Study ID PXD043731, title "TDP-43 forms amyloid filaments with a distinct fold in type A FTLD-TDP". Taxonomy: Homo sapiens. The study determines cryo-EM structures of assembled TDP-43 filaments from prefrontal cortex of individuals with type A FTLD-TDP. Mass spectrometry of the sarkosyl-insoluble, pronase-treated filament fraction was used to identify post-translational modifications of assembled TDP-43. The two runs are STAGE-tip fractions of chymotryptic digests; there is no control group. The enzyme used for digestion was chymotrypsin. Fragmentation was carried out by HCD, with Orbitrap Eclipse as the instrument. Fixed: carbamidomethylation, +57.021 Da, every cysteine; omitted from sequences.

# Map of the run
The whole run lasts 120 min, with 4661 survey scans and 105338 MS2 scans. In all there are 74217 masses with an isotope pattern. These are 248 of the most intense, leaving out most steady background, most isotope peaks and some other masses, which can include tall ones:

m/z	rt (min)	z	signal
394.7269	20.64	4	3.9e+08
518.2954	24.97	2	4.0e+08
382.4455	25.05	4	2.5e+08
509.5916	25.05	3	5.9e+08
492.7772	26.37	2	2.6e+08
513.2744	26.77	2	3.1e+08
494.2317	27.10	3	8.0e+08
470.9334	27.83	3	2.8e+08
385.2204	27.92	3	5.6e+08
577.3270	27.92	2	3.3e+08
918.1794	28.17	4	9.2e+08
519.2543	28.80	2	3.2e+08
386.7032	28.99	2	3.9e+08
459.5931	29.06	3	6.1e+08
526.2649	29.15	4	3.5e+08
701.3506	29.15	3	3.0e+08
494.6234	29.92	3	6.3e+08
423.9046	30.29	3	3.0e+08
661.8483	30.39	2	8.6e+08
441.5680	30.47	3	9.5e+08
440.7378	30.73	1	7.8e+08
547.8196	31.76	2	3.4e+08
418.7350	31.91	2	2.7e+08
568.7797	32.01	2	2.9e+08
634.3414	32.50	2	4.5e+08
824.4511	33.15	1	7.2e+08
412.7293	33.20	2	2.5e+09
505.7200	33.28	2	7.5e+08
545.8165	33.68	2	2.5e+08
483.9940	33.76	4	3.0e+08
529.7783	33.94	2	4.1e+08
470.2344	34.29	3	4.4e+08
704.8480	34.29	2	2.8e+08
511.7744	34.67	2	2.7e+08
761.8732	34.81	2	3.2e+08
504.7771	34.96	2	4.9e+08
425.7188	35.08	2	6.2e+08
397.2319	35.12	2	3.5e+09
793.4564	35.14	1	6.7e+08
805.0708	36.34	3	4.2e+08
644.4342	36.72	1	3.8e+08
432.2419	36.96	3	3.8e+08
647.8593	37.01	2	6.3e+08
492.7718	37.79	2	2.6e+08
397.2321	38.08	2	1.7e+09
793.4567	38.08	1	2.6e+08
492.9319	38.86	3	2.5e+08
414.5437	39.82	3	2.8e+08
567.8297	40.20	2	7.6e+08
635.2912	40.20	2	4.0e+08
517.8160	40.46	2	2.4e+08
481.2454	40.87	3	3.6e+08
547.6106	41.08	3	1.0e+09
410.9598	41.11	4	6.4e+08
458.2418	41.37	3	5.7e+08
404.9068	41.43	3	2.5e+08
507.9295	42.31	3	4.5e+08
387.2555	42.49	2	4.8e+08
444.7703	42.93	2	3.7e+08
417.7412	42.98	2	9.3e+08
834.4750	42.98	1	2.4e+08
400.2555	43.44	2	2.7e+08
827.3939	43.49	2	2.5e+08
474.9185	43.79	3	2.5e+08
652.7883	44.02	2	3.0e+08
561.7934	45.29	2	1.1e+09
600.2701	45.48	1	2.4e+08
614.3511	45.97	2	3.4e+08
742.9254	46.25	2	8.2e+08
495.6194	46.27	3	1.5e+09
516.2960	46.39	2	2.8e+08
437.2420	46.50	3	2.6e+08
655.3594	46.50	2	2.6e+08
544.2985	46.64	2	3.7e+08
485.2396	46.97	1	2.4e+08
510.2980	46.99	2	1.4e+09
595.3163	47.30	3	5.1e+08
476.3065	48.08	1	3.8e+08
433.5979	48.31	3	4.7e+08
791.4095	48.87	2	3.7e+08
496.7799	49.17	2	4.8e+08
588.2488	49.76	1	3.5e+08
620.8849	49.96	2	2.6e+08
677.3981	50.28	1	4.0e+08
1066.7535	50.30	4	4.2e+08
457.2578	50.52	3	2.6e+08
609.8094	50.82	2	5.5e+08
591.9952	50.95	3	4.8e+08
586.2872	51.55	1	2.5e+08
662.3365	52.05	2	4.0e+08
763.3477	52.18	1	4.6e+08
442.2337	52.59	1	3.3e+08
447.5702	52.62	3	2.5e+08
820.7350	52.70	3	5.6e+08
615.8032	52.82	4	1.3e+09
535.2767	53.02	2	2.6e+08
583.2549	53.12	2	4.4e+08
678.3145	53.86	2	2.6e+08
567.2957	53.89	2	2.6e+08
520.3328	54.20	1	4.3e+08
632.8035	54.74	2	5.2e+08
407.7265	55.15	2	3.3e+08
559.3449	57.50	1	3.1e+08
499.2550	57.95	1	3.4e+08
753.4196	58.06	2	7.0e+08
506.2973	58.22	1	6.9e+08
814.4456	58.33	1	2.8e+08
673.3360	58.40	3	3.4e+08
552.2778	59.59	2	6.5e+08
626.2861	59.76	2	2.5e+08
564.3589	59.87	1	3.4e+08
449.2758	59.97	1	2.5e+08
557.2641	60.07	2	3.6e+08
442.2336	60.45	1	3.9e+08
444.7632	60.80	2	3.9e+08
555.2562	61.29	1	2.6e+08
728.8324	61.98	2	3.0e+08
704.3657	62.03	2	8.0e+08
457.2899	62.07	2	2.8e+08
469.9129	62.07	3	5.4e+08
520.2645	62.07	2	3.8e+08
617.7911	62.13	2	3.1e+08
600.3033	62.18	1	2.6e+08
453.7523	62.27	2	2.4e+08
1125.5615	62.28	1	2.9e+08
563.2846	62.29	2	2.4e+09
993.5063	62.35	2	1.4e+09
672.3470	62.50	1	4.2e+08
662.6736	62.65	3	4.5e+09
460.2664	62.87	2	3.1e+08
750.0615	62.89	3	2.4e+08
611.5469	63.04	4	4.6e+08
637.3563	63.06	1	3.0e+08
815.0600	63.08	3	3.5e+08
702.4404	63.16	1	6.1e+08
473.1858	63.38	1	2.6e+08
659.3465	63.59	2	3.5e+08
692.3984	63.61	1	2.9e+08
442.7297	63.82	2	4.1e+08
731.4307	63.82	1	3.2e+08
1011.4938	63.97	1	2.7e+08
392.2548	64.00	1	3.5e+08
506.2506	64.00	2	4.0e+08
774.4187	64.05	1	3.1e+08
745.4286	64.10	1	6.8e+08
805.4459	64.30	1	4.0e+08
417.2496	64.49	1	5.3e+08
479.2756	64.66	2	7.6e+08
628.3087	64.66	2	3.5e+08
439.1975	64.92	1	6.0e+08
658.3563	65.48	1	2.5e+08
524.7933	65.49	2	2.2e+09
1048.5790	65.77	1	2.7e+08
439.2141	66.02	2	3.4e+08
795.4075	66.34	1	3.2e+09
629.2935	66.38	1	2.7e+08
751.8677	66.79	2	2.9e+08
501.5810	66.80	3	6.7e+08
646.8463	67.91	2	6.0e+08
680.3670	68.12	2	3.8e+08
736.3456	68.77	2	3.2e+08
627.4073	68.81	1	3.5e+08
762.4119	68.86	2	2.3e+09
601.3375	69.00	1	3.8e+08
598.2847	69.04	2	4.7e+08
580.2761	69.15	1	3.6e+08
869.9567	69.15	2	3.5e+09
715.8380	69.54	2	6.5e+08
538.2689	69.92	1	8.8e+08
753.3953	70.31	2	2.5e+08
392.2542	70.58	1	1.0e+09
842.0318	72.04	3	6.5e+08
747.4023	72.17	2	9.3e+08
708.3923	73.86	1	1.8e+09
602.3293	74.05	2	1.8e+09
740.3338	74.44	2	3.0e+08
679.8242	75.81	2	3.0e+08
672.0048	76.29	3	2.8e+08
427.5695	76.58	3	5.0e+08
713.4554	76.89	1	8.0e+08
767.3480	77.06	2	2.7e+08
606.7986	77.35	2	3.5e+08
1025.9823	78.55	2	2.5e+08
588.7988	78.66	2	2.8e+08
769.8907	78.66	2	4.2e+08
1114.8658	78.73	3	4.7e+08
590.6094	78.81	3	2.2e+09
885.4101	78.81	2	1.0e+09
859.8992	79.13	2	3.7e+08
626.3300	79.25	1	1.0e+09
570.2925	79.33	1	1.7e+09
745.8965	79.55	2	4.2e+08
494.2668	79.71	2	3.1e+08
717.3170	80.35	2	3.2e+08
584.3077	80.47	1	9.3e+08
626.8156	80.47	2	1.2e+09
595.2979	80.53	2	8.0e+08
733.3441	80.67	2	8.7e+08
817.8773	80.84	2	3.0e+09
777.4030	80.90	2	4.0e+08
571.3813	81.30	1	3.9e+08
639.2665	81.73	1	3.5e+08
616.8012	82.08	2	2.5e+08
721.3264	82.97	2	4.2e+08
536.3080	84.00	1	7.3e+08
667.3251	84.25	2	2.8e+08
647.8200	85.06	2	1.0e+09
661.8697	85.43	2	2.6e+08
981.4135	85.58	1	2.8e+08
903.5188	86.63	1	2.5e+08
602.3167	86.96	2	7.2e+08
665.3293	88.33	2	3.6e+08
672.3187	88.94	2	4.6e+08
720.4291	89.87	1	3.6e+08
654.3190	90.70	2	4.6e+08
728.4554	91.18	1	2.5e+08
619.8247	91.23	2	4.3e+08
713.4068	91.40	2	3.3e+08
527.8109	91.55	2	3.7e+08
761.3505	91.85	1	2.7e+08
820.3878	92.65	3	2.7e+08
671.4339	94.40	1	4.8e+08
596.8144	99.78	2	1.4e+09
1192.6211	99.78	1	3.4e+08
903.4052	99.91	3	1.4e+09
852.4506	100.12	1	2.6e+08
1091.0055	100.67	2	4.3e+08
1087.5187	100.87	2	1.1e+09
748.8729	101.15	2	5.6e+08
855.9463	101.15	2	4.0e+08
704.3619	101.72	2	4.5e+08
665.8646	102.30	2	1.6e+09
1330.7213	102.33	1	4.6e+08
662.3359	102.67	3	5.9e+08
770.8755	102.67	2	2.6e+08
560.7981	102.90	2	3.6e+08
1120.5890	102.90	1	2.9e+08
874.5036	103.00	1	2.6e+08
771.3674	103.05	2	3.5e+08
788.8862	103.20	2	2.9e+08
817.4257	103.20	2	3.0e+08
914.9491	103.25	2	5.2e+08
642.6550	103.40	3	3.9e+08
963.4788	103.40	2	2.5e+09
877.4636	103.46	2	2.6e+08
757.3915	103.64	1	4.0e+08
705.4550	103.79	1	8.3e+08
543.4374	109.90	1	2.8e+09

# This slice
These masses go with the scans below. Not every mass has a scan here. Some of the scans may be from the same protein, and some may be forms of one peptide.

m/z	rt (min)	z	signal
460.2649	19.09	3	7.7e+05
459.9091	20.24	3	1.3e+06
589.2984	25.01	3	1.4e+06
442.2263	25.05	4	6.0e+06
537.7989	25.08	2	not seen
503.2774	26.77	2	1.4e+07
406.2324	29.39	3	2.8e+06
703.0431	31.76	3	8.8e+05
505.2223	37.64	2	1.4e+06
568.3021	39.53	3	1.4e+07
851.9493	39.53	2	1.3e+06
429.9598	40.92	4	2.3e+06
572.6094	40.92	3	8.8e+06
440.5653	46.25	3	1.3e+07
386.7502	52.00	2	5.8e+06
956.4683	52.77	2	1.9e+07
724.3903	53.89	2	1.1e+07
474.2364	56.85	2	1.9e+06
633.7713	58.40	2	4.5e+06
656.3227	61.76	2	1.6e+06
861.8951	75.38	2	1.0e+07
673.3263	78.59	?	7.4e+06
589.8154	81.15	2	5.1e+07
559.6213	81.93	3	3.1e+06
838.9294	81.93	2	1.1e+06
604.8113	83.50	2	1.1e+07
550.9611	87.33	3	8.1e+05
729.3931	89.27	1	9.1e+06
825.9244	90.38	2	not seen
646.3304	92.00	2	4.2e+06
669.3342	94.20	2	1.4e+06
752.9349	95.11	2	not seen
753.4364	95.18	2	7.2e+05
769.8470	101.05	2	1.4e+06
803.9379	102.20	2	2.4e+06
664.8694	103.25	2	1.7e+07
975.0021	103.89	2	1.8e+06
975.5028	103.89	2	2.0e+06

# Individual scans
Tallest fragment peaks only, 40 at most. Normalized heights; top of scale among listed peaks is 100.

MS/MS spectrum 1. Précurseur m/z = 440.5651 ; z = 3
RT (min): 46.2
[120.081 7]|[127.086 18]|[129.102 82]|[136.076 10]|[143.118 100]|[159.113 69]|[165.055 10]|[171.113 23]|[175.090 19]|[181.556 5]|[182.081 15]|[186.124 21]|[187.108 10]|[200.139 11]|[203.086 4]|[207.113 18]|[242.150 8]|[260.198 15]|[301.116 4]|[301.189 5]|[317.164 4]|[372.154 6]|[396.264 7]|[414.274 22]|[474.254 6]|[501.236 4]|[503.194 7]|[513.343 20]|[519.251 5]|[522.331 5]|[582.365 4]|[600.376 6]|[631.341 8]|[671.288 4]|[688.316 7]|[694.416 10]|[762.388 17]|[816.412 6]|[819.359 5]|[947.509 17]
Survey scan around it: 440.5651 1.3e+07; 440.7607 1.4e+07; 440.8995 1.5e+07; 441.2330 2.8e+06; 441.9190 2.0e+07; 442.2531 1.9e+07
Likeliest peptide: GIAMGKMGDQAKL
Match probability: 99%
Peak labels: 143.118 -> a(2); 171.113 -> b(2); 242.150 -> b(3); 260.198 -> y(2); 301.116 -> internal GDQ; 317.164 -> internal MGK; 372.154 -> internal GDQA; 474.254 -> y(9)++; 631.341 -> y(6); 762.388 -> y(7); 947.509 -> y(9)

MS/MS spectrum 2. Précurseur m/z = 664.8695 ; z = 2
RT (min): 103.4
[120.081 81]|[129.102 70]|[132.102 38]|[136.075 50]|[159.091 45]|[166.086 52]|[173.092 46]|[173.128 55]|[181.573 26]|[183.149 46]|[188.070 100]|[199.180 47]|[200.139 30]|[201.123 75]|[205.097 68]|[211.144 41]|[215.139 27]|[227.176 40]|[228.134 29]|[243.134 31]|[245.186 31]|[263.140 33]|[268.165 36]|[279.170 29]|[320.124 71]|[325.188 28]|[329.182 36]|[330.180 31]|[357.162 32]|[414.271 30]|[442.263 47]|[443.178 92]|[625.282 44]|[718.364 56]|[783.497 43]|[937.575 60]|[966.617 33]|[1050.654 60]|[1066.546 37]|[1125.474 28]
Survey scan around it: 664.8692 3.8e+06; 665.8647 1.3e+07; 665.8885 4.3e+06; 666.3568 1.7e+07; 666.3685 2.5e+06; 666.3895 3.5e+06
Likeliest peptide: TAVGLPTEDISLL
Match probability: 90%
Peak labels: 132.102 -> y(1); 173.092 -> b(2); 227.176 -> y(2)-H2O; 245.186 -> y(2); 329.182 -> b(4); 414.271 -> a(5); 442.263 -> b(5); 1066.546 -> b(11)-H2O

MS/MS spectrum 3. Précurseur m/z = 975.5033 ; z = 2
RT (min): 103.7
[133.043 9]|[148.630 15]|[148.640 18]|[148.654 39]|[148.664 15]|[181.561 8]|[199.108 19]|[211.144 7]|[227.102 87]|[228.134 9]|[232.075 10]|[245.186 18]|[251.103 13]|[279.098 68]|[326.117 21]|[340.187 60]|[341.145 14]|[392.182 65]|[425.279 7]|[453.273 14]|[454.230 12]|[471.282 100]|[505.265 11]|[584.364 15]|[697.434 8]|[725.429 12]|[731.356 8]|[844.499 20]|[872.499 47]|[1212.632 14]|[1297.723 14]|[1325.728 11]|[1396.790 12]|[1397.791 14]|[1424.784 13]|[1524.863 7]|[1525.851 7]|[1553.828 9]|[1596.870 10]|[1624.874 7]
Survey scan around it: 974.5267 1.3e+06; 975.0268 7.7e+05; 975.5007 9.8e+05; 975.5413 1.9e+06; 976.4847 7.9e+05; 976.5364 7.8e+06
Likeliest peptide: DLIRNLFPENLVQACF isolated at M+1
Match probability: 85%
Lower-ranked matches: anything else (15%)
Peak labels: 133.043 -> imm(C(cam)); 326.117 -> y(2); 697.434 -> a(6); 725.429 -> b(6); 844.499 -> a(7); 872.499 -> b(7); 1212.632 -> b(10); 1297.723 -> a(11); 1325.728 -> b(11); 1396.790 -> a(12); 1397.791 -> a(12) M+1; 1424.784 -> b(12)

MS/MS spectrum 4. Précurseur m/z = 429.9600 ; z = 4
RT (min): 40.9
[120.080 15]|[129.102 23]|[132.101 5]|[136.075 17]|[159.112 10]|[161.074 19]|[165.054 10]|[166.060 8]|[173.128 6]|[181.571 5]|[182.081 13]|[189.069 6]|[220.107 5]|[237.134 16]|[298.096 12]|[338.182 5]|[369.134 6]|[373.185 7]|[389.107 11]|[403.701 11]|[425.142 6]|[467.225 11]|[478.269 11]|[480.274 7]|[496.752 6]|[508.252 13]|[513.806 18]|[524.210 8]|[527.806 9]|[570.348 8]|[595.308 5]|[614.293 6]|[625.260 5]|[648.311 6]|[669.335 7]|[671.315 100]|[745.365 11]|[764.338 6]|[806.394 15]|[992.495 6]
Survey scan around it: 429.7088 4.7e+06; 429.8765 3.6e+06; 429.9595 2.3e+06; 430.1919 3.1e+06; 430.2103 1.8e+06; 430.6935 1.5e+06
Likeliest peptide: VHDGDTVSVHRPSFY isolated at M+1
Match probability: 99%
Peak labels: 120.080 -> imm(F); 136.075 -> imm(Y); 182.081 -> y(1); 237.134 -> b(2); 403.701 -> y(6)++; 425.142 -> internal HDGD; 496.752 -> y(8)++; 524.210 -> b(5); 625.260 -> b(6); 669.335 -> y(5); 806.394 -> y(6); 992.495 -> y(8)

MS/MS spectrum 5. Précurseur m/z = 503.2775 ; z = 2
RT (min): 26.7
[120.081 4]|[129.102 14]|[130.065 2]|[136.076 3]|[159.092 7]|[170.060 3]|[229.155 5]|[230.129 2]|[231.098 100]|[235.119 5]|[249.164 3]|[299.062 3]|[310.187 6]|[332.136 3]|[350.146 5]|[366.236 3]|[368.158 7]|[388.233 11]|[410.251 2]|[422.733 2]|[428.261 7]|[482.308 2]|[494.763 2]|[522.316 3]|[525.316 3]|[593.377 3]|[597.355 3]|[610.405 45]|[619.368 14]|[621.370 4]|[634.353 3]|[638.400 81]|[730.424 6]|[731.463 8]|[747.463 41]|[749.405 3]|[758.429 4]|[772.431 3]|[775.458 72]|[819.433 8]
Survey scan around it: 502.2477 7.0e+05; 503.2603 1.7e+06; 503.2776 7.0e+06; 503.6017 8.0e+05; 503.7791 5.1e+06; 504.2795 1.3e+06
Likeliest peptide: RLASPIHPD
Match probability: 99%
Peak labels: 231.098 -> y(2); 235.119 -> internal HP; 350.146 -> y(3)-H2O; 368.158 -> y(3); 388.233 -> b(7)++; 410.251 -> b(4)-H2O; 428.261 -> b(4); 494.763 -> parent-NH3++; 525.316 -> b(5); 610.405 -> a(6); 621.370 -> b(6)-NH3; 638.400 -> b(6); 747.463 -> a(7); 758.429 -> b(7)-NH3; 775.458 -> b(7)

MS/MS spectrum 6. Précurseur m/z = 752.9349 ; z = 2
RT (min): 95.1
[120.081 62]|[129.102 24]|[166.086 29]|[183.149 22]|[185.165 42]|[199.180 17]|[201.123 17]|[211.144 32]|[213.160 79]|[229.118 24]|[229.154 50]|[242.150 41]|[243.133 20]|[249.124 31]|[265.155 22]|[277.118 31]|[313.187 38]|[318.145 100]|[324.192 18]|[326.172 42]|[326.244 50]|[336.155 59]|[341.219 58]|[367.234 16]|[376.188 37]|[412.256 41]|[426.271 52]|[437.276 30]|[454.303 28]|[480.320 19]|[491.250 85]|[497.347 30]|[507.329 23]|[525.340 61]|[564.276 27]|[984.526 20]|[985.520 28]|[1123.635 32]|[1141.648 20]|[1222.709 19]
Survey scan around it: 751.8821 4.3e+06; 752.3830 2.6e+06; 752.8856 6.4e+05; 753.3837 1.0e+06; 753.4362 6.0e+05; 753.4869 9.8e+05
Likeliest peptide: IVLIEQETKSVVF
Match probability: 90%
Peak labels: 120.081 -> imm(F); 166.086 -> y(1); 185.165 -> a(2); 213.160 -> b(2); 265.155 -> y(2); 326.244 -> b(3); 1123.635 -> b(10)-H2O; 1141.648 -> b(10); 1222.709 -> b(11)-H2O

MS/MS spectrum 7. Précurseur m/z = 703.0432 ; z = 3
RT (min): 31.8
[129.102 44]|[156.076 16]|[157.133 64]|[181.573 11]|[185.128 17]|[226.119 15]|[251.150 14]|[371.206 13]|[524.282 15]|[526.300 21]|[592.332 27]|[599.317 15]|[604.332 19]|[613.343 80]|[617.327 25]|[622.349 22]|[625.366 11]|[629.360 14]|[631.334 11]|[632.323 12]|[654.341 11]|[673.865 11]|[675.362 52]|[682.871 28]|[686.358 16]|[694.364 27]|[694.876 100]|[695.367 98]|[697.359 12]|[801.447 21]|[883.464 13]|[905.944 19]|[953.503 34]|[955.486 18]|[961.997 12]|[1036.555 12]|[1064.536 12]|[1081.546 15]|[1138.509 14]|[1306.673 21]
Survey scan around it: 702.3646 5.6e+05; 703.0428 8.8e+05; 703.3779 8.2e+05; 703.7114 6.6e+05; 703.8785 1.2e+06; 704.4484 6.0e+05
Likeliest peptide: AIGTGKTATPQQAQEVHEKL
Match probability: 90%
Peak labels: 157.133 -> a(2); 185.128 -> b(2); 526.300 -> y(4); 625.366 -> y(5); 629.360 -> b(7); 697.359 -> parent-NH3+++; 801.447 -> b(9); 953.503 -> y(8); 961.997 -> y(18)++; 1064.536 -> y(9)-NH3; 1306.673 -> y(11)

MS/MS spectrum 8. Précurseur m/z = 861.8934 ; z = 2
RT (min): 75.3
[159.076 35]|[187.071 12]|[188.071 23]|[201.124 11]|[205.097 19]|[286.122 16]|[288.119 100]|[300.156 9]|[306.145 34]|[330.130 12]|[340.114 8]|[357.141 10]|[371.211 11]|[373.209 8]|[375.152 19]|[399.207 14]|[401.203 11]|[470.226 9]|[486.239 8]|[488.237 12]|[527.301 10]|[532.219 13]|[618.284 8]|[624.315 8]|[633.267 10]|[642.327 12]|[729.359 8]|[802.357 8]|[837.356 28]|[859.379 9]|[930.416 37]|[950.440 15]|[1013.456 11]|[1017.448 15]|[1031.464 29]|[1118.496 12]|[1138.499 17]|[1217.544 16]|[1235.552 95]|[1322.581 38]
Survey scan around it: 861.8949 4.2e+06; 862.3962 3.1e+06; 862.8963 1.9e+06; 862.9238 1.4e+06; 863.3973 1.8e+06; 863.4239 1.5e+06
Likeliest peptide: TGEISPGMIKDCGATW
Match probability: 99%
Peak labels: 159.076 -> b(2); 187.071 -> internal GE; 201.124 -> internal IS; 205.097 -> y(1); 286.122 -> internal PGM; 288.119 -> b(3); 300.156 -> internal GEI; 306.145 -> y(2); 373.209 -> a(4); 399.207 -> internal PGMI; 401.203 -> b(4); 470.226 -> b(5)-H2O; 488.237 -> b(5); 527.301 -> internal PGMIK; 618.284 -> y(11)++; 642.327 -> internal PGMIKD; 837.356 -> y(7); 950.440 -> y(8); 1138.499 -> y(10); 1217.544 -> y(11)-H2O; 1235.552 -> y(11); 1322.581 -> y(12)

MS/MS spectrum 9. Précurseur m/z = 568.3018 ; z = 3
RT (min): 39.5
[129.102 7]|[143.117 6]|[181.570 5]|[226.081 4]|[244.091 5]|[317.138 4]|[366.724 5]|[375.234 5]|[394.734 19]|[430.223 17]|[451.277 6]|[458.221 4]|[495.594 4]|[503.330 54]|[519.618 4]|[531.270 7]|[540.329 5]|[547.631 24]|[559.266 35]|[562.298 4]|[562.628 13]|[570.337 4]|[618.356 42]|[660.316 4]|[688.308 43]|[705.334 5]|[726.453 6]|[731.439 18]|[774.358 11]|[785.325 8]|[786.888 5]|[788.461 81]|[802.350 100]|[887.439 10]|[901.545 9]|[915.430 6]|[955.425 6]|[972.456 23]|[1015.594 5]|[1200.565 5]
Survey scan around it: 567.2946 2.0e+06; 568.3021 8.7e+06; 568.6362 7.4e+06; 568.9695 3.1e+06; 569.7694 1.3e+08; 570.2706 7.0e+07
Likeliest peptide: RCLEENLGIDKRVT
Match probability: 99%
Peak labels: 226.081 -> internal EN-H2O; 244.091 -> internal EN; 317.138 -> b(2); 375.234 -> y(3); 394.734 -> y(7)++; 430.223 -> b(3); 451.277 -> y(8)++; 458.221 -> b(7)++; 503.330 -> y(4); 531.270 -> a(4); 559.266 -> b(4); 562.298 -> parent-H2O+++; 562.628 -> parent-NH3+++; 618.356 -> y(5); 660.316 -> a(5); 688.308 -> b(5); 731.439 -> y(6); 774.358 -> a(6); 785.325 -> b(6)-NH3; 788.461 -> y(7); 802.350 -> b(6); 887.439 -> a(7); 901.545 -> y(8); 915.430 -> b(7); 955.425 -> b(8)-NH3; 972.456 -> b(8); 1015.594 -> y(9); 1200.565 -> b(10)

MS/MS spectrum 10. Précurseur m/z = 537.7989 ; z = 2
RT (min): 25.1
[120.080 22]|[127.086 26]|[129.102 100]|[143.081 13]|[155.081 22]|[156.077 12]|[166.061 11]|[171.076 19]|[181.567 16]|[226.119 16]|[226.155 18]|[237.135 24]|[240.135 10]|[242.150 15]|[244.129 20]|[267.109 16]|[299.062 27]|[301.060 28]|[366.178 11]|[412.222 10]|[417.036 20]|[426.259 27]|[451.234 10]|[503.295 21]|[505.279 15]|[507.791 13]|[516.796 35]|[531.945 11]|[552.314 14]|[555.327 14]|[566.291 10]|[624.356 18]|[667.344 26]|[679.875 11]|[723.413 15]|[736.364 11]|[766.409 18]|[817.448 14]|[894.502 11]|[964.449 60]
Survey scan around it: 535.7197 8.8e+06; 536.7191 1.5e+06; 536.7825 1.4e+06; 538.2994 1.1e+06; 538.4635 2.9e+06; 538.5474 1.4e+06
Likeliest peptide: SGLDAKASGRL
Match probability: 60%
Lower-ranked matches: anything else (40%)
Peak labels: 240.135 -> b(3)-H2O; 503.295 -> y(5); 817.448 -> y(8)

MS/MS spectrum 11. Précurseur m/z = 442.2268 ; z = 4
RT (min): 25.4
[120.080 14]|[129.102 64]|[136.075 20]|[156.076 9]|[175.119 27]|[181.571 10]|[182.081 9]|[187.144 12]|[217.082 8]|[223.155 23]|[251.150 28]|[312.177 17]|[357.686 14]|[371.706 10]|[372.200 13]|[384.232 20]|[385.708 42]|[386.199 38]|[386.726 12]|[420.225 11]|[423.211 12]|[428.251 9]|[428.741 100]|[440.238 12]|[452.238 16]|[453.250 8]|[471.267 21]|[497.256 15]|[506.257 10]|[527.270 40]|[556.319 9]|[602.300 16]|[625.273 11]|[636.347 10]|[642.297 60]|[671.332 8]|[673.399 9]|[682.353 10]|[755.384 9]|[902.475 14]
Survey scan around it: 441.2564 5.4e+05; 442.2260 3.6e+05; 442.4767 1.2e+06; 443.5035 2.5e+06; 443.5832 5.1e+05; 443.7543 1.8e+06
Likeliest peptide: HLSKSELDTIDSQHR
Match probability: 99%
Peak labels: 175.119 -> y(1); 223.155 -> a(2); 251.150 -> b(2); 312.177 -> y(2); 423.211 -> y(3)-NH3; 440.238 -> y(3); 497.256 -> b(9)-H2O++; 506.257 -> b(9)++; 527.270 -> y(4); 625.273 -> y(5)-NH3; 642.297 -> y(5); 682.353 -> b(6); 755.384 -> y(6)

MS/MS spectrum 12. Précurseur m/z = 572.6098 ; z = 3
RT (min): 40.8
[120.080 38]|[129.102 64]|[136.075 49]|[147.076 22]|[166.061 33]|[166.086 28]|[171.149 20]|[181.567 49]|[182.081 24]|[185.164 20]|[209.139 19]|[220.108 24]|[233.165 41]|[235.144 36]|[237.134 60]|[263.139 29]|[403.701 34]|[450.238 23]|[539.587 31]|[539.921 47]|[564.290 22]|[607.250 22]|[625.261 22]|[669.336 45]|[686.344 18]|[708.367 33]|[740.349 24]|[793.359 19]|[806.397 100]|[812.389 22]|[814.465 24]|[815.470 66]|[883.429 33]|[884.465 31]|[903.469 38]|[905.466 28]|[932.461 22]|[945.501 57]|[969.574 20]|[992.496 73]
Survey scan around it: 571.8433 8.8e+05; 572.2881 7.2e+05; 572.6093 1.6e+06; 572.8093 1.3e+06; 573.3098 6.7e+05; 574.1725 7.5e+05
Likeliest peptide: VHDGDTVSVHRPSFY
Match probability: 99%
Peak labels: 120.080 -> imm(F); 136.075 -> imm(Y); 182.081 -> y(1); 209.139 -> a(2); 237.134 -> b(2); 403.701 -> y(6)++; 539.587 -> y(14)+++; 539.921 -> y(14)+++ M+1; 607.250 -> b(6)-H2O; 625.261 -> b(6); 669.336 -> y(5); 740.349 -> y(13)++; 806.397 -> y(6); 905.466 -> y(7); 992.496 -> y(8)

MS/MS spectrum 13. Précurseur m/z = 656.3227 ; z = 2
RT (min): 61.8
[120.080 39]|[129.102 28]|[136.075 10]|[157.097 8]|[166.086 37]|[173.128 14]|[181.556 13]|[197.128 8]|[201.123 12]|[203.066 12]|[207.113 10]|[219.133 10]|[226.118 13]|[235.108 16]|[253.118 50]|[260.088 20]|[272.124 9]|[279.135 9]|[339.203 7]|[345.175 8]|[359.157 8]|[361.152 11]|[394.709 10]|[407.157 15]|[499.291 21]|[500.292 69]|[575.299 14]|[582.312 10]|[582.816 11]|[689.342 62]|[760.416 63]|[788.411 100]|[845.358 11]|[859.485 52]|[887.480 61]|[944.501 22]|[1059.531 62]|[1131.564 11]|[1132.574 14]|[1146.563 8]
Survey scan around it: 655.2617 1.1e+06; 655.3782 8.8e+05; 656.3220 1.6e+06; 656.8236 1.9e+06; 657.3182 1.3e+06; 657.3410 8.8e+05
Likeliest peptide: MRTSVNVVGDSF
Match probability: 99%
Peak labels: 120.080 -> imm(F); 129.102 -> internal VG-CO; 157.097 -> internal VG; 166.086 -> y(1); 203.066 -> internal DS; 235.108 -> y(2)-H2O; 253.118 -> y(2); 260.088 -> internal GDS; 272.124 -> internal VGD; 345.175 -> b(6)++; 359.157 -> internal VGDS; 394.709 -> b(7)++; 407.157 -> y(4)-H2O; 575.299 -> b(5); 689.342 -> b(6); 760.416 -> a(7); 788.411 -> b(7); 859.485 -> a(8); 887.480 -> b(8); 944.501 -> b(9); 1059.531 -> b(10); 1146.563 -> b(11)

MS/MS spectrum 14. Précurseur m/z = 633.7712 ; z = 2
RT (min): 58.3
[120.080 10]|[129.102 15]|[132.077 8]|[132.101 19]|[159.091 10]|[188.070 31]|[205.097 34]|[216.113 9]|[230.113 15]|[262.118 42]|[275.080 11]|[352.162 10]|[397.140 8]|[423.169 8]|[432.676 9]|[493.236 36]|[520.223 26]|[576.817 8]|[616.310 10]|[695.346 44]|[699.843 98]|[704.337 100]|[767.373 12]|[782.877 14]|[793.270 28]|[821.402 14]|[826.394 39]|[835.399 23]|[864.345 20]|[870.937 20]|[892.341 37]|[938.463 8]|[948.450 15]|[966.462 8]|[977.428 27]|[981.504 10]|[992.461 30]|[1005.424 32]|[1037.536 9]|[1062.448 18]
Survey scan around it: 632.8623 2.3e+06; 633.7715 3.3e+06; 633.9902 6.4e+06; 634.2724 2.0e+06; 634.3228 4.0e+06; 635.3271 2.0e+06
Likeliest peptide: NCSCRDVIGW
Match probability: 99%
Peak labels: 159.091 -> imm(W); 205.097 -> y(1); 262.118 -> y(2); 275.080 -> b(2); 397.140 -> b(6)++; 793.270 -> b(6); 864.345 -> a(7); 892.341 -> b(7); 977.428 -> a(8); 992.461 -> y(8); 1005.424 -> b(8); 1062.448 -> b(9)

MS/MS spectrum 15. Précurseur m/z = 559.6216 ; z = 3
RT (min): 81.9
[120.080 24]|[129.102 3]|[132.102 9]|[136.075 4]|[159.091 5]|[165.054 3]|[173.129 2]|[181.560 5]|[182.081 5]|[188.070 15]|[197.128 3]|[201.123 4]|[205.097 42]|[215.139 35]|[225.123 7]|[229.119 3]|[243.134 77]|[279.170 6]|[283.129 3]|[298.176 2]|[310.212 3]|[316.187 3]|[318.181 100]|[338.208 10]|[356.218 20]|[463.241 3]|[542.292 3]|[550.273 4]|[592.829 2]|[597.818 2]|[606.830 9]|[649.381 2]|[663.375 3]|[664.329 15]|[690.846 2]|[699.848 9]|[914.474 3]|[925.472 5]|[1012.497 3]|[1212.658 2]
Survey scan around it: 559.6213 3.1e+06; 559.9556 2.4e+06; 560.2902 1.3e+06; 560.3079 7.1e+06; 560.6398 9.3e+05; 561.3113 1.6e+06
Likeliest peptide: GPGKKNDEVSSLDAFL
Match probability: 90%
Peak labels: 120.080 -> imm(F); 132.102 -> y(1); 279.170 -> y(2); 463.241 -> b(9)++; 550.273 -> b(11)++; 664.329 -> b(13)++; 690.846 -> b(14)-H2O++; 699.848 -> b(14)++; 925.472 -> b(9); 1012.497 -> b(10)

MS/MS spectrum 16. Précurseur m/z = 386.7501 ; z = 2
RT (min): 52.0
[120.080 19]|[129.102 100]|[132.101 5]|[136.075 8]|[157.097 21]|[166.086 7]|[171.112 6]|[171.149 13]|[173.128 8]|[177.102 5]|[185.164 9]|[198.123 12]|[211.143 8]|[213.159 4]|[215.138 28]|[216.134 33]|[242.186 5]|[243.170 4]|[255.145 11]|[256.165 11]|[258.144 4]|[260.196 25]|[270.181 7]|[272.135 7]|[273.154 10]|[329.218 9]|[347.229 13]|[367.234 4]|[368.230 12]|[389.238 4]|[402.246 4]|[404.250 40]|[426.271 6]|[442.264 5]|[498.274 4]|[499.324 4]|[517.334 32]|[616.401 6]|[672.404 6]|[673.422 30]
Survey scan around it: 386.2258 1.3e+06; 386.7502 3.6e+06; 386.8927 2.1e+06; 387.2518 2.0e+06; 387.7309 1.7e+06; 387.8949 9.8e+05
Likeliest peptide: VGVLGSKL
Match probability: 85%
Lower-ranked matches: VGVEKKL (10%)
Another sequence also explains some of the peaks.
Peak labels for the leading candidate: 129.102 -> a(2); 132.101 -> y(1); 157.097 -> b(2); 171.112 -> internal LG; 185.164 -> internal VL-CO; 198.123 -> internal SK-H2O; 213.159 -> internal VL; 216.134 -> internal SK; 242.186 -> y(2)-H2O; 243.170 -> y(2)-NH3; 255.145 -> internal GSK-H2O; 256.165 -> b(3); 258.144 -> internal LGS; 260.196 -> y(2); 270.181 -> internal GVL; 273.154 -> internal GSK; 329.218 -> y(3)-H2O; 347.229 -> y(3); 404.250 -> y(4); 426.271 -> b(5); 499.324 -> y(5)-H2O; 517.334 -> y(5); 616.401 -> y(6); 673.422 -> y(7)

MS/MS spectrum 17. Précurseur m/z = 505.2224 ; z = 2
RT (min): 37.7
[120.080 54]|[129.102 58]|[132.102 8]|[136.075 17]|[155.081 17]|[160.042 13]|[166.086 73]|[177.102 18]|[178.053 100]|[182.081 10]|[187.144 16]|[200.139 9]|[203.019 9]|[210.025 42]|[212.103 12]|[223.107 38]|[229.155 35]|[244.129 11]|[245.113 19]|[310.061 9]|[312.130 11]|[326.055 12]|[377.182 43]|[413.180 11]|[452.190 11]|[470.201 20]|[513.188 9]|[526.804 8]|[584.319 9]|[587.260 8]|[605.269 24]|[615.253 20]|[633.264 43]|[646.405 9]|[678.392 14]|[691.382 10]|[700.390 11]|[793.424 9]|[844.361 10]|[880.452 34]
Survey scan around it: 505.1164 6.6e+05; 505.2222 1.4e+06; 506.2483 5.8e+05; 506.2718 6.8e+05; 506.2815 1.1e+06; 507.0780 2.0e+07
Likeliest peptide: SSHTGYPGGF
Match probability: 99%
Peak labels: 120.080 -> imm(F); 136.075 -> imm(Y); 166.086 -> y(1); 212.103 -> internal PGG; 223.107 -> y(2); 312.130 -> b(3); 377.182 -> y(4); 413.180 -> b(4); 452.190 -> b(5)-H2O; 470.201 -> b(5); 605.269 -> a(6); 615.253 -> b(6)-H2O; 633.264 -> b(6); 844.361 -> b(9)

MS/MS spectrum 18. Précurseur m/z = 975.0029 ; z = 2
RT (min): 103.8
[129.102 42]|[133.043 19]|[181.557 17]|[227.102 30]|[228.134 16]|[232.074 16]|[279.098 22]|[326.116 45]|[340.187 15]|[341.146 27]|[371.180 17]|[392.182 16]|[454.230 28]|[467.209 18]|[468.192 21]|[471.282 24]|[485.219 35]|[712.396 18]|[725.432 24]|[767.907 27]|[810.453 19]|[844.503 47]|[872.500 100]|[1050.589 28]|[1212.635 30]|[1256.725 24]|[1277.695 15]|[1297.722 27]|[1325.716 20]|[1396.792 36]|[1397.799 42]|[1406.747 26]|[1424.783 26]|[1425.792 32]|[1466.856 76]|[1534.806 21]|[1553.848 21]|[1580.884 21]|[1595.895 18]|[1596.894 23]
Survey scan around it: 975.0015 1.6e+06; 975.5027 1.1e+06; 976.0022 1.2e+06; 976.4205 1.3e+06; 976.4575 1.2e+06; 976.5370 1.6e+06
Likeliest peptide: DLIRNLFPENLVQACF
Match probability: 90%
Peak labels: 133.043 -> imm(C(cam)); 326.116 -> y(2); 341.146 -> internal PEN; 454.230 -> internal PENL; 725.432 -> b(6); 767.907 -> b(13)-H2O++; 844.503 -> a(7); 872.500 -> b(7); 1212.635 -> b(10); 1297.722 -> a(11); 1325.716 -> b(11); 1396.792 -> a(12); 1397.799 -> a(12) M+1; 1424.783 -> b(12); 1425.792 -> b(12) M+1

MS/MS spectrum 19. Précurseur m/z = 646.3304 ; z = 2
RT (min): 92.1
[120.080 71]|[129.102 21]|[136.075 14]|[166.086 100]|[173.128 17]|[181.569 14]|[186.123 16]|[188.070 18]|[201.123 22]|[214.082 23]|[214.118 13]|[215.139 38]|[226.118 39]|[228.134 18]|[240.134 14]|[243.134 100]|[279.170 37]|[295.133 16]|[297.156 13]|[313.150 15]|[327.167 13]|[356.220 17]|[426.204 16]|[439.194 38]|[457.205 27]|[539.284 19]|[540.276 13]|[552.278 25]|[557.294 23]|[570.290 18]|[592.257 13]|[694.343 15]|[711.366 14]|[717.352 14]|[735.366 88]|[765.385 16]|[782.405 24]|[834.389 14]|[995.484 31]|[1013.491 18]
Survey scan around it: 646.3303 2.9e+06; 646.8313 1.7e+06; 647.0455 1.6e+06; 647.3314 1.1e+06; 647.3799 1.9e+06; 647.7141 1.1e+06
Likeliest peptide: IELSNPGASGSLF
Match probability: 99%
Peak labels: 120.080 -> imm(F); 166.086 -> y(1); 173.128 -> internal LS-CO; 201.123 -> internal LS; 215.139 -> a(2); 226.118 -> internal PGA; 243.134 -> b(2); 279.170 -> y(2); 313.150 -> internal PGAS; 356.220 -> b(3); 457.205 -> internal PGASGS; 539.284 -> b(5)-H2O; 557.294 -> b(5); 694.343 -> b(7)-NH3; 711.366 -> b(7); 717.352 -> y(8)-H2O; 735.366 -> y(8); 765.385 -> b(8)-NH3; 782.405 -> b(8); 995.484 -> b(11)-H2O; 1013.491 -> b(11)

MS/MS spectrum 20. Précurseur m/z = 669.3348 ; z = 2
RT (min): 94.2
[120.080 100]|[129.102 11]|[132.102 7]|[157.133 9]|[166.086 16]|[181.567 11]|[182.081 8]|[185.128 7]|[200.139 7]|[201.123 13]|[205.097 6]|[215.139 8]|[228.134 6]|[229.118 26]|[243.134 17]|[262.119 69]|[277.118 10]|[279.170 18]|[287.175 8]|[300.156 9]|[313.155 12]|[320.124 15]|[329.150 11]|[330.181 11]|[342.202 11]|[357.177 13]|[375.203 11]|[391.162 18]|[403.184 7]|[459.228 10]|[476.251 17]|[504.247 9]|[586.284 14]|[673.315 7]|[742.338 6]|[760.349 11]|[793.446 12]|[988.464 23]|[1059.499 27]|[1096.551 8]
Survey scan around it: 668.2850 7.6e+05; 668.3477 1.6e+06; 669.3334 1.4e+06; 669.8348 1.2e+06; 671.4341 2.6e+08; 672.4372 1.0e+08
Against scan 15, this peptide measures about 339.19 Da lighter. Recurring here: scan 15's y(1) and y(2). Shifted by that mass: that scan's b(9) to 586.284 (b(5) here), b(10) to 673.315 (b(6) here).
Likeliest peptide: KNDEVSSLDAFL
Match probability: 99%
Peak labels: 120.080 -> imm(F); 132.102 -> y(1); 279.170 -> y(2); 300.156 -> internal LDA; 330.181 -> a(3); 403.184 -> internal EVSS; 586.284 -> b(5); 673.315 -> b(6); 742.338 -> b(7)-H2O; 760.349 -> b(7); 988.464 -> b(9); 1059.499 -> b(10)

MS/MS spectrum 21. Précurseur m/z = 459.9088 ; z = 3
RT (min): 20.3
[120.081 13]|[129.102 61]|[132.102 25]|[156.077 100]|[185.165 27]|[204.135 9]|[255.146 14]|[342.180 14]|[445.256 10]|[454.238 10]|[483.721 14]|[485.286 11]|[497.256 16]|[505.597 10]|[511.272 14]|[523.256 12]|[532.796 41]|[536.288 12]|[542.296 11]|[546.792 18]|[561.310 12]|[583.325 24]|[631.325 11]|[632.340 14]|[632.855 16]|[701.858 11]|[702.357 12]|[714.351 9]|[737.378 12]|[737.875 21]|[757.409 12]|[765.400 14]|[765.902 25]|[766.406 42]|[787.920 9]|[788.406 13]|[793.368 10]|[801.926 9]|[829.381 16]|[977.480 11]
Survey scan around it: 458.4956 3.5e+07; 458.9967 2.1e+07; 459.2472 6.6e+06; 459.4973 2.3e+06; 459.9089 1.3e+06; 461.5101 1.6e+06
Likeliest peptide: KALVHDGDTVSVH
Match probability: 99%
Peak labels: 156.077 -> y(1); 255.146 -> y(2); 342.180 -> y(3); 454.238 -> parent-NH3+++; 483.721 -> y(9)++; 542.296 -> y(5); 714.351 -> y(7); 829.381 -> y(8)

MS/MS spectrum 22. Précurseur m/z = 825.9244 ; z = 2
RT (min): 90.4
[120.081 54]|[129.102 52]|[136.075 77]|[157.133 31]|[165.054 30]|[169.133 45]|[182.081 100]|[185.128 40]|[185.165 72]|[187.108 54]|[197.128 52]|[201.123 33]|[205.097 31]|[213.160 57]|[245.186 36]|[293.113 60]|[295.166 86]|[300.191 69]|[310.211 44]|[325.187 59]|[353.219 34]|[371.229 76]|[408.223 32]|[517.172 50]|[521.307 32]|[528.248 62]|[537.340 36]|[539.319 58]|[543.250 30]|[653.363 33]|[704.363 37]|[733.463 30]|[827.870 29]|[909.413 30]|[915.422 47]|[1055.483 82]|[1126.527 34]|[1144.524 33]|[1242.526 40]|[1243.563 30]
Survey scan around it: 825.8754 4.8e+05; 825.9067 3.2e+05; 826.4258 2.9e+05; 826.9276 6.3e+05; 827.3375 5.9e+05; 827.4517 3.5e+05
Likeliest peptide: VLPVGATINM[+15.9949]DGTALY
Match probability: 90%
Peak labels: 136.075 -> imm(Y); 182.081 -> y(1); 185.165 -> a(2); 213.160 -> b(2); 295.166 -> y(2); 310.211 -> b(3); 325.187 -> internal PVGA; 537.340 -> b(6); 539.319 -> internal PVGATI; 733.463 -> b(8)-H2O

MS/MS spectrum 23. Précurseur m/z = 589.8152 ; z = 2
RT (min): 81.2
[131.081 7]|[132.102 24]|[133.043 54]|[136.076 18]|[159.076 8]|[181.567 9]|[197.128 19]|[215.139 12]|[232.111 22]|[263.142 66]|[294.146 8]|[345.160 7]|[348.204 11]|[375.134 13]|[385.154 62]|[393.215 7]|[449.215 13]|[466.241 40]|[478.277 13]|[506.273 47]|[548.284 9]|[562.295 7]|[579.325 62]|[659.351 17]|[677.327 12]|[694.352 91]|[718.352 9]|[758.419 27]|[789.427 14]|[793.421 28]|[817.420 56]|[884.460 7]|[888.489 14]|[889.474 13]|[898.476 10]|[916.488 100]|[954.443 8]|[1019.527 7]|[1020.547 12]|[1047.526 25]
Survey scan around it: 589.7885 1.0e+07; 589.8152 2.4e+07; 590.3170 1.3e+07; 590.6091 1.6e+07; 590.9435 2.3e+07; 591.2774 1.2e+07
Likeliest peptide: ASPIHPDVVML
Match probability: 99%
Peak labels: 131.081 -> a(2); 132.102 -> y(1); 159.076 -> b(2); 263.142 -> y(2); 348.204 -> internal PIH; 449.215 -> internal HPDV; 478.277 -> a(5); 506.273 -> b(5); 659.351 -> internal PIHPDV; 718.352 -> b(7); 789.427 -> a(8); 817.420 -> b(8); 888.489 -> a(9); 898.476 -> b(9)-H2O; 916.488 -> b(9); 1019.527 -> a(10); 1020.547 -> y(9); 1047.526 -> b(10)

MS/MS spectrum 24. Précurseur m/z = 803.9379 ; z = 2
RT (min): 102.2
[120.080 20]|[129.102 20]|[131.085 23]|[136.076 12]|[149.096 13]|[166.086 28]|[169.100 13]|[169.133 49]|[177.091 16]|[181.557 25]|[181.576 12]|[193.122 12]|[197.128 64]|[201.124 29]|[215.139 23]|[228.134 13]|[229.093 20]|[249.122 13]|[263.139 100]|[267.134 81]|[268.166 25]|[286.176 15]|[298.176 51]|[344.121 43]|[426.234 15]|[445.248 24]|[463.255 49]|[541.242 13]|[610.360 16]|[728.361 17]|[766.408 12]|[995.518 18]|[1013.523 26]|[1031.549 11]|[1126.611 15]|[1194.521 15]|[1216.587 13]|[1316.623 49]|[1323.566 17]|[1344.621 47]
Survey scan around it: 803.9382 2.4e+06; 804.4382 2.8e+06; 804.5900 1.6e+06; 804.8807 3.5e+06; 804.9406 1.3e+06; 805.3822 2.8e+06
Likeliest peptide: ITALGTASSAGTLPVTF
Match probability: 90%
Peak labels: 120.080 -> imm(F); 166.086 -> y(1); 197.128 -> b(2)-H2O; 215.139 -> b(2); 249.122 -> y(2)-H2O; 267.134 -> y(2); 268.166 -> b(3)-H2O; 286.176 -> b(3); 298.176 -> internal PVT; 445.248 -> y(4)-H2O; 463.255 -> y(4); 610.360 -> b(7)-H2O; 1013.523 -> b(12)-H2O; 1126.611 -> b(13)-H2O

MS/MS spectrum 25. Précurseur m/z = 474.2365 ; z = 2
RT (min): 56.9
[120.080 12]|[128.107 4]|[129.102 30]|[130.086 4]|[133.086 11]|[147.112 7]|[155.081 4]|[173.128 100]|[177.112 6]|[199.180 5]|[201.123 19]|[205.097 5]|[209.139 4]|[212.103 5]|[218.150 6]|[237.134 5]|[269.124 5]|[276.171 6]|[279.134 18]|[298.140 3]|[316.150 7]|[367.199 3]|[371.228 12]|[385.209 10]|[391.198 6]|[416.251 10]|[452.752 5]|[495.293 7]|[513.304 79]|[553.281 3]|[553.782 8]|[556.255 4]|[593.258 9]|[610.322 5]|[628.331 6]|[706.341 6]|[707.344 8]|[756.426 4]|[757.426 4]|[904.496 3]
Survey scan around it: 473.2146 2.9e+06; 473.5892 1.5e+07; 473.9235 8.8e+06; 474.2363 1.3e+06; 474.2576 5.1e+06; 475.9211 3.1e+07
Likeliest peptide: SEVTDPTAK
Match probability: 30%
Lower-ranked matches: HVSTMLPY (20%); anything else (50%)
Another sequence also explains some of the peaks.
Peak labels for the leading candidate: 129.102 -> y(1)-H2O; 130.086 -> y(1)-NH3; 147.112 -> y(1); 201.123 -> y(2)-NH3; 218.150 -> y(2); 298.140 -> b(3)-H2O; 316.150 -> b(3); 416.251 -> y(4)

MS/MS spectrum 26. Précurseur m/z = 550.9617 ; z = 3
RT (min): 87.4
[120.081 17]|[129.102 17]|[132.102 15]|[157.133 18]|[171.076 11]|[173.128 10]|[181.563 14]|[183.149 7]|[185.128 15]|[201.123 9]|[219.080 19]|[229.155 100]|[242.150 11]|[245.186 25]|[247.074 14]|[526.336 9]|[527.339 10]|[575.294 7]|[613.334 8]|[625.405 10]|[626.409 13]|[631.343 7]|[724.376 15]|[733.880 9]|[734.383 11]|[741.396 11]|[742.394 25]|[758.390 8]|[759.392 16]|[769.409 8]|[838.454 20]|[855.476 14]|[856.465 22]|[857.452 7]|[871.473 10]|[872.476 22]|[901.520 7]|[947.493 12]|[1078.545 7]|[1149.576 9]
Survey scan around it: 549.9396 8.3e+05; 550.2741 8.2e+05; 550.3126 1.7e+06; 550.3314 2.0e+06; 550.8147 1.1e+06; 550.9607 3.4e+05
Likeliest peptide: IAFGIAMGKMGDQAKL
Match probability: 90%
Peak labels: 120.081 -> imm(F); 132.102 -> y(1); 157.133 -> a(2); 185.128 -> b(2); 242.150 -> internal GIA; 575.294 -> y(11)++; 613.334 -> y(6)-H2O; 631.343 -> y(6); 733.880 -> y(14)++; 734.383 -> y(14)++ M+1; 769.409 -> y(15)++; 871.473 -> b(9)-H2O; 872.476 -> b(9)-NH3; 947.493 -> y(9); 1078.545 -> y(10); 1149.576 -> y(11)

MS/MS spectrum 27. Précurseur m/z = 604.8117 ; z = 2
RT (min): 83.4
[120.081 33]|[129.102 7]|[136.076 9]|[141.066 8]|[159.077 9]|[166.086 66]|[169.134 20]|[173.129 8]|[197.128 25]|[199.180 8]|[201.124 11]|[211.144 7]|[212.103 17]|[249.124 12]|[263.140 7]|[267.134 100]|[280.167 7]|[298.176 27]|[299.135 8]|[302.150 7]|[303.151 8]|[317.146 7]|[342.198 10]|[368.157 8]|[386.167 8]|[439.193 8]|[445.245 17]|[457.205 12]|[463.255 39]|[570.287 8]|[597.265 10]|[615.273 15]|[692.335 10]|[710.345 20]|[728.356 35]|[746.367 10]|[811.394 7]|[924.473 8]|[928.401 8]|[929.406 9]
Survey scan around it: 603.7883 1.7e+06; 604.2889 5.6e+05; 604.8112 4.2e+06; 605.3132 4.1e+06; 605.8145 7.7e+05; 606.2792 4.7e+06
Against scan 24, the neutral mass is about 398.25 Da lighter. The peaks in common include scan 24's y(1), y(2) and y(4).
Likeliest peptide: GTASSAGTLPVTF
Match probability: 90%
Peak labels: 120.081 -> imm(F); 141.066 -> b(2)-H2O; 159.077 -> b(2); 166.086 -> y(1); 169.134 -> internal PV-CO; 173.129 -> internal VT-CO; 197.128 -> internal PV; 201.124 -> internal VT; 211.144 -> internal LP; 212.103 -> b(3)-H2O; 249.124 -> y(2)-H2O; 267.134 -> y(2); 280.167 -> internal PVT-H2O; 298.176 -> internal PVT; 299.135 -> b(4)-H2O; 317.146 -> b(4); 386.167 -> b(5)-H2O; 445.245 -> y(4)-H2O; 457.205 -> b(6)-H2O; 463.255 -> y(4); 615.273 -> b(8)-H2O; 728.356 -> b(9)-H2O; 746.367 -> b(9); 924.473 -> b(11)-H2O

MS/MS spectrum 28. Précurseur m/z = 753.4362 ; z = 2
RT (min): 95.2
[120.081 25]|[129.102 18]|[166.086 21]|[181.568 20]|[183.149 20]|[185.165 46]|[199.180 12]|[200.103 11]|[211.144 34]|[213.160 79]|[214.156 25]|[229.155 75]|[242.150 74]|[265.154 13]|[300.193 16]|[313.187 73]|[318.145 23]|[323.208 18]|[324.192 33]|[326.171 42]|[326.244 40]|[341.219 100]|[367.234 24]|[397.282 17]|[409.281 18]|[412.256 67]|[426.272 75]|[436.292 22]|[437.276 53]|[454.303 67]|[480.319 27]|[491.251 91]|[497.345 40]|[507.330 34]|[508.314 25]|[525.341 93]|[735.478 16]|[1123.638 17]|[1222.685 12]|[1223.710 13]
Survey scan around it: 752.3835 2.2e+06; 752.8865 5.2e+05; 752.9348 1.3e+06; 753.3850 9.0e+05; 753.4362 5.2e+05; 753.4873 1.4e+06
Likeliest peptide: IVLIEQETKSVVF isolated at M+1
Match probability: 75%
Lower-ranked matches: anything else (25%)
Peak labels: 120.081 -> imm(F); 166.086 -> y(1); 185.165 -> a(2); 213.160 -> b(2); 265.154 -> y(2); 326.244 -> b(3); 1123.638 -> b(10)-H2O; 1222.685 -> b(11)-H2O; 1223.710 -> b(11)-NH3

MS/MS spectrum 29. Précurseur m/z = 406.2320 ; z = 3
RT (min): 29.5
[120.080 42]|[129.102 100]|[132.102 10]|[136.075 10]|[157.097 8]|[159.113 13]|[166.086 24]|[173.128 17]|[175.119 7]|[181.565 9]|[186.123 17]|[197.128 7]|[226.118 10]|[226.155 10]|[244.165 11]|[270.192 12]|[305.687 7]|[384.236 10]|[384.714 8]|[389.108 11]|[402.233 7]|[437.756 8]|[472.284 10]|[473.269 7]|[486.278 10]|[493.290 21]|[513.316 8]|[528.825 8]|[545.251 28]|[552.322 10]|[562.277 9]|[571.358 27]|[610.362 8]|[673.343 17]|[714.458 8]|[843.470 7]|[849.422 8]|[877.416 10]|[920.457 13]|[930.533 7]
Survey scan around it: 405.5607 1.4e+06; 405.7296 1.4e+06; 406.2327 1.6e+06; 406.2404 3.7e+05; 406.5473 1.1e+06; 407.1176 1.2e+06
Likeliest peptide: RLCDKLGKNL
Match probability: 99%
Peak labels: 132.102 -> y(1); 270.192 -> b(2); 384.714 -> b(6)-H2O++; 486.278 -> b(8)++; 545.251 -> b(4); 673.343 -> b(5)

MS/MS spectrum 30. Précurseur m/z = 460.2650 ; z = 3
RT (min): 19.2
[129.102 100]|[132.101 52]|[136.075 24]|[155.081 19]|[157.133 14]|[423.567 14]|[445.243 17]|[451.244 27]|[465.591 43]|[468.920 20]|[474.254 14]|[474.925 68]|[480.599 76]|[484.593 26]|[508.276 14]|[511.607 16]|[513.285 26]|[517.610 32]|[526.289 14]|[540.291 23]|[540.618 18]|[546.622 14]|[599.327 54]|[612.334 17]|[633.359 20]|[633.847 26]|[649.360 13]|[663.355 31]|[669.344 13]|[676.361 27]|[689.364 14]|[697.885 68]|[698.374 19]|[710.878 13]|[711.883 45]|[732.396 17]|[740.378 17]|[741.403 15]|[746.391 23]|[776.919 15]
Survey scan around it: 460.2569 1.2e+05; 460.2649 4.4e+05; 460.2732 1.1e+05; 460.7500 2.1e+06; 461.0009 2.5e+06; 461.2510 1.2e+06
Likeliest peptide: LAKVINAENAAHK
Match probability: 70%
Lower-ranked matches: anything else (30%)
Peak labels: 129.102 -> y(1)-H2O; 157.133 -> a(2); 540.291 -> y(5); 633.359 -> y(12)++; 669.344 -> y(6); 740.378 -> y(7)

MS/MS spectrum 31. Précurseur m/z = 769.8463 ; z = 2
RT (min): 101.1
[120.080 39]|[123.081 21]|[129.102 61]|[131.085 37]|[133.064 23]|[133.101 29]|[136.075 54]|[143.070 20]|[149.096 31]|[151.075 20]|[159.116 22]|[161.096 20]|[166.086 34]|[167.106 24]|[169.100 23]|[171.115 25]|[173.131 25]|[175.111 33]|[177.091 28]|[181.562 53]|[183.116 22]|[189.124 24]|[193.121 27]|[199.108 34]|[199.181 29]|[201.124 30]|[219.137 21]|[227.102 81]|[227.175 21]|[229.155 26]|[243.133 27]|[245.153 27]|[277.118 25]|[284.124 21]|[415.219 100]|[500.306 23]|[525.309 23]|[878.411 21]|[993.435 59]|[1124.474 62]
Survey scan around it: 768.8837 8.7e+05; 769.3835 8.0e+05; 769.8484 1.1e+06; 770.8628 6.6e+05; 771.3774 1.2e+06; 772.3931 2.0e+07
Likeliest peptide: KDLDFMQDMPEGL
Match probability: 90%
Peak labels: 120.080 -> imm(F); 171.115 -> y(2)-H2O; 189.124 -> y(2); 227.102 -> b(2)-NH3; 284.124 -> internal PEG; 415.219 -> y(4); 878.411 -> b(7); 993.435 -> b(8); 1124.474 -> b(9)

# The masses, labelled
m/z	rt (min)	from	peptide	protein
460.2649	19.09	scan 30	LAKVINAENAAHK (uncertain)	SIPA1L1 (or a close relative), if the peptide is right
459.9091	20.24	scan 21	KALVHDGDTVSVH	PIP5K1C (or a close relative)
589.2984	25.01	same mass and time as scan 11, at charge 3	HLSKSELDTIDSQHR	SLC1A2
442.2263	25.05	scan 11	HLSKSELDTIDSQHR	SLC1A2
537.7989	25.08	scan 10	SGLDAKASGRL (uncertain)	SLC1A2, if the peptide is right
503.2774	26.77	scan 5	RLASPIHPD	SLC1A2
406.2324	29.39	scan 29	RLCDKLGKNL	SLC1A2
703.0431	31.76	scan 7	AIGTGKTATPQQAQEVHEKL	TPI1
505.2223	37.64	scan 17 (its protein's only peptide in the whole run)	SSHTGYPGGF	MRPL13 (rests on one peptide)
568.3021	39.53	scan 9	RCLEENLGIDKRVT	SLC1A2
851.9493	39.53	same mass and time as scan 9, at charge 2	RCLEENLGIDKRVT	SLC1A2
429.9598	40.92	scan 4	VHDGDTVSVHRPSFY isolated at M+1	PIP5K1C
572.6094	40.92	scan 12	VHDGDTVSVHRPSFY	PIP5K1C
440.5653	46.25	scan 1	GIAMGKMGDQAKL	SLC1A2
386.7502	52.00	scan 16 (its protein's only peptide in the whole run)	VGVLGSKL	DDAH1 (rests on one peptide)
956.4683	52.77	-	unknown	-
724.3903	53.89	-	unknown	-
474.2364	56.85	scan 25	SEVTDPTAK (only a guess)	-
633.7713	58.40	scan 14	NCSCRDVIGW	SIPA1L1 (or a close relative)
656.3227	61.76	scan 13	MRTSVNVVGDSF	SLC1A2
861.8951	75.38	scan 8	TGEISPGMIKDCGATW	TPI1
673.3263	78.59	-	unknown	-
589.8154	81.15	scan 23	ASPIHPDVVML	SLC1A2
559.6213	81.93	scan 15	GPGKKNDEVSSLDAFL	SLC1A2
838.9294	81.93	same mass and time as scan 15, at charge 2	GPGKKNDEVSSLDAFL	SLC1A2
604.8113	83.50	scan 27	GTASSAGTLPVTF	SLC1A2
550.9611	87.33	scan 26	IAFGIAMGKMGDQAKL	SLC1A2
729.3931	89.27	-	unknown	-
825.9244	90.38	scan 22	VLPVGATINM[+15.9949]DGTALY	SLC1A2 (or a close relative)
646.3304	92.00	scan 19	IELSNPGASGSLF	PIP5K1C (or a close relative)
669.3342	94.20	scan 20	KNDEVSSLDAFL	SLC1A2
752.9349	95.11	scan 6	IVLIEQETKSVVF	SIPA1L1
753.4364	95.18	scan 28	IVLIEQETKSVVF isolated at M+1 (uncertain)	SIPA1L1, if the peptide is right
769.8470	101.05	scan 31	KDLDFMQDMPEGL	PIP5K1C
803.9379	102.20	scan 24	ITALGTASSAGTLPVTF	SLC1A2
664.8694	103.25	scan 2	TAVGLPTEDISLL	SLC1A2
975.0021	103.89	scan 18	DLIRNLFPENLVQACF	SLC1A2
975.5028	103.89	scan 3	DLIRNLFPENLVQACF isolated at M+1	SLC1A2

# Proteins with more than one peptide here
- Scans 1, 2, 3, 5, 9, 11, 13, 15, 18, 20, 22, 23, 24, 26, 27 and 29: 15 peptides of Excitatory amino acid transporter 2 (SLC1A2, P43004). These scans cover residues 36-45, 65-77, 154-185, 250-265, 356-386, 389-404, 455-467, 477-488 and 495-509 of its 574 residues. 1 of the peptides could also come from a close relative. Scan 10 may belong here too.
- Scans 4, 12, 19, 21 and 31: 4 peptides of Phosphatidylinositol 4-phosphate 5-kinase type-1 gamma (PIP5K1C, O60331). These scans cover residues 165-177, 276-288 and 414-431 of its 668 residues. 2 of the peptides could also come from a close relative.
- Scans 6 and 14: 2 peptides of Signal-induced proliferation-associated 1-like protein 1 (SIPA1L1, O43166). These scans cover residues 885-907 of its 1804 residues. 1 of the peptides could also come from a close relative. Scans 28 and 30 may belong here too.
- Scans 7 and 8: 2 peptides of Triosephosphate isomerase (TPI1, P60174). These scans cover residues 76-91 and 170-189 of its 249 residues.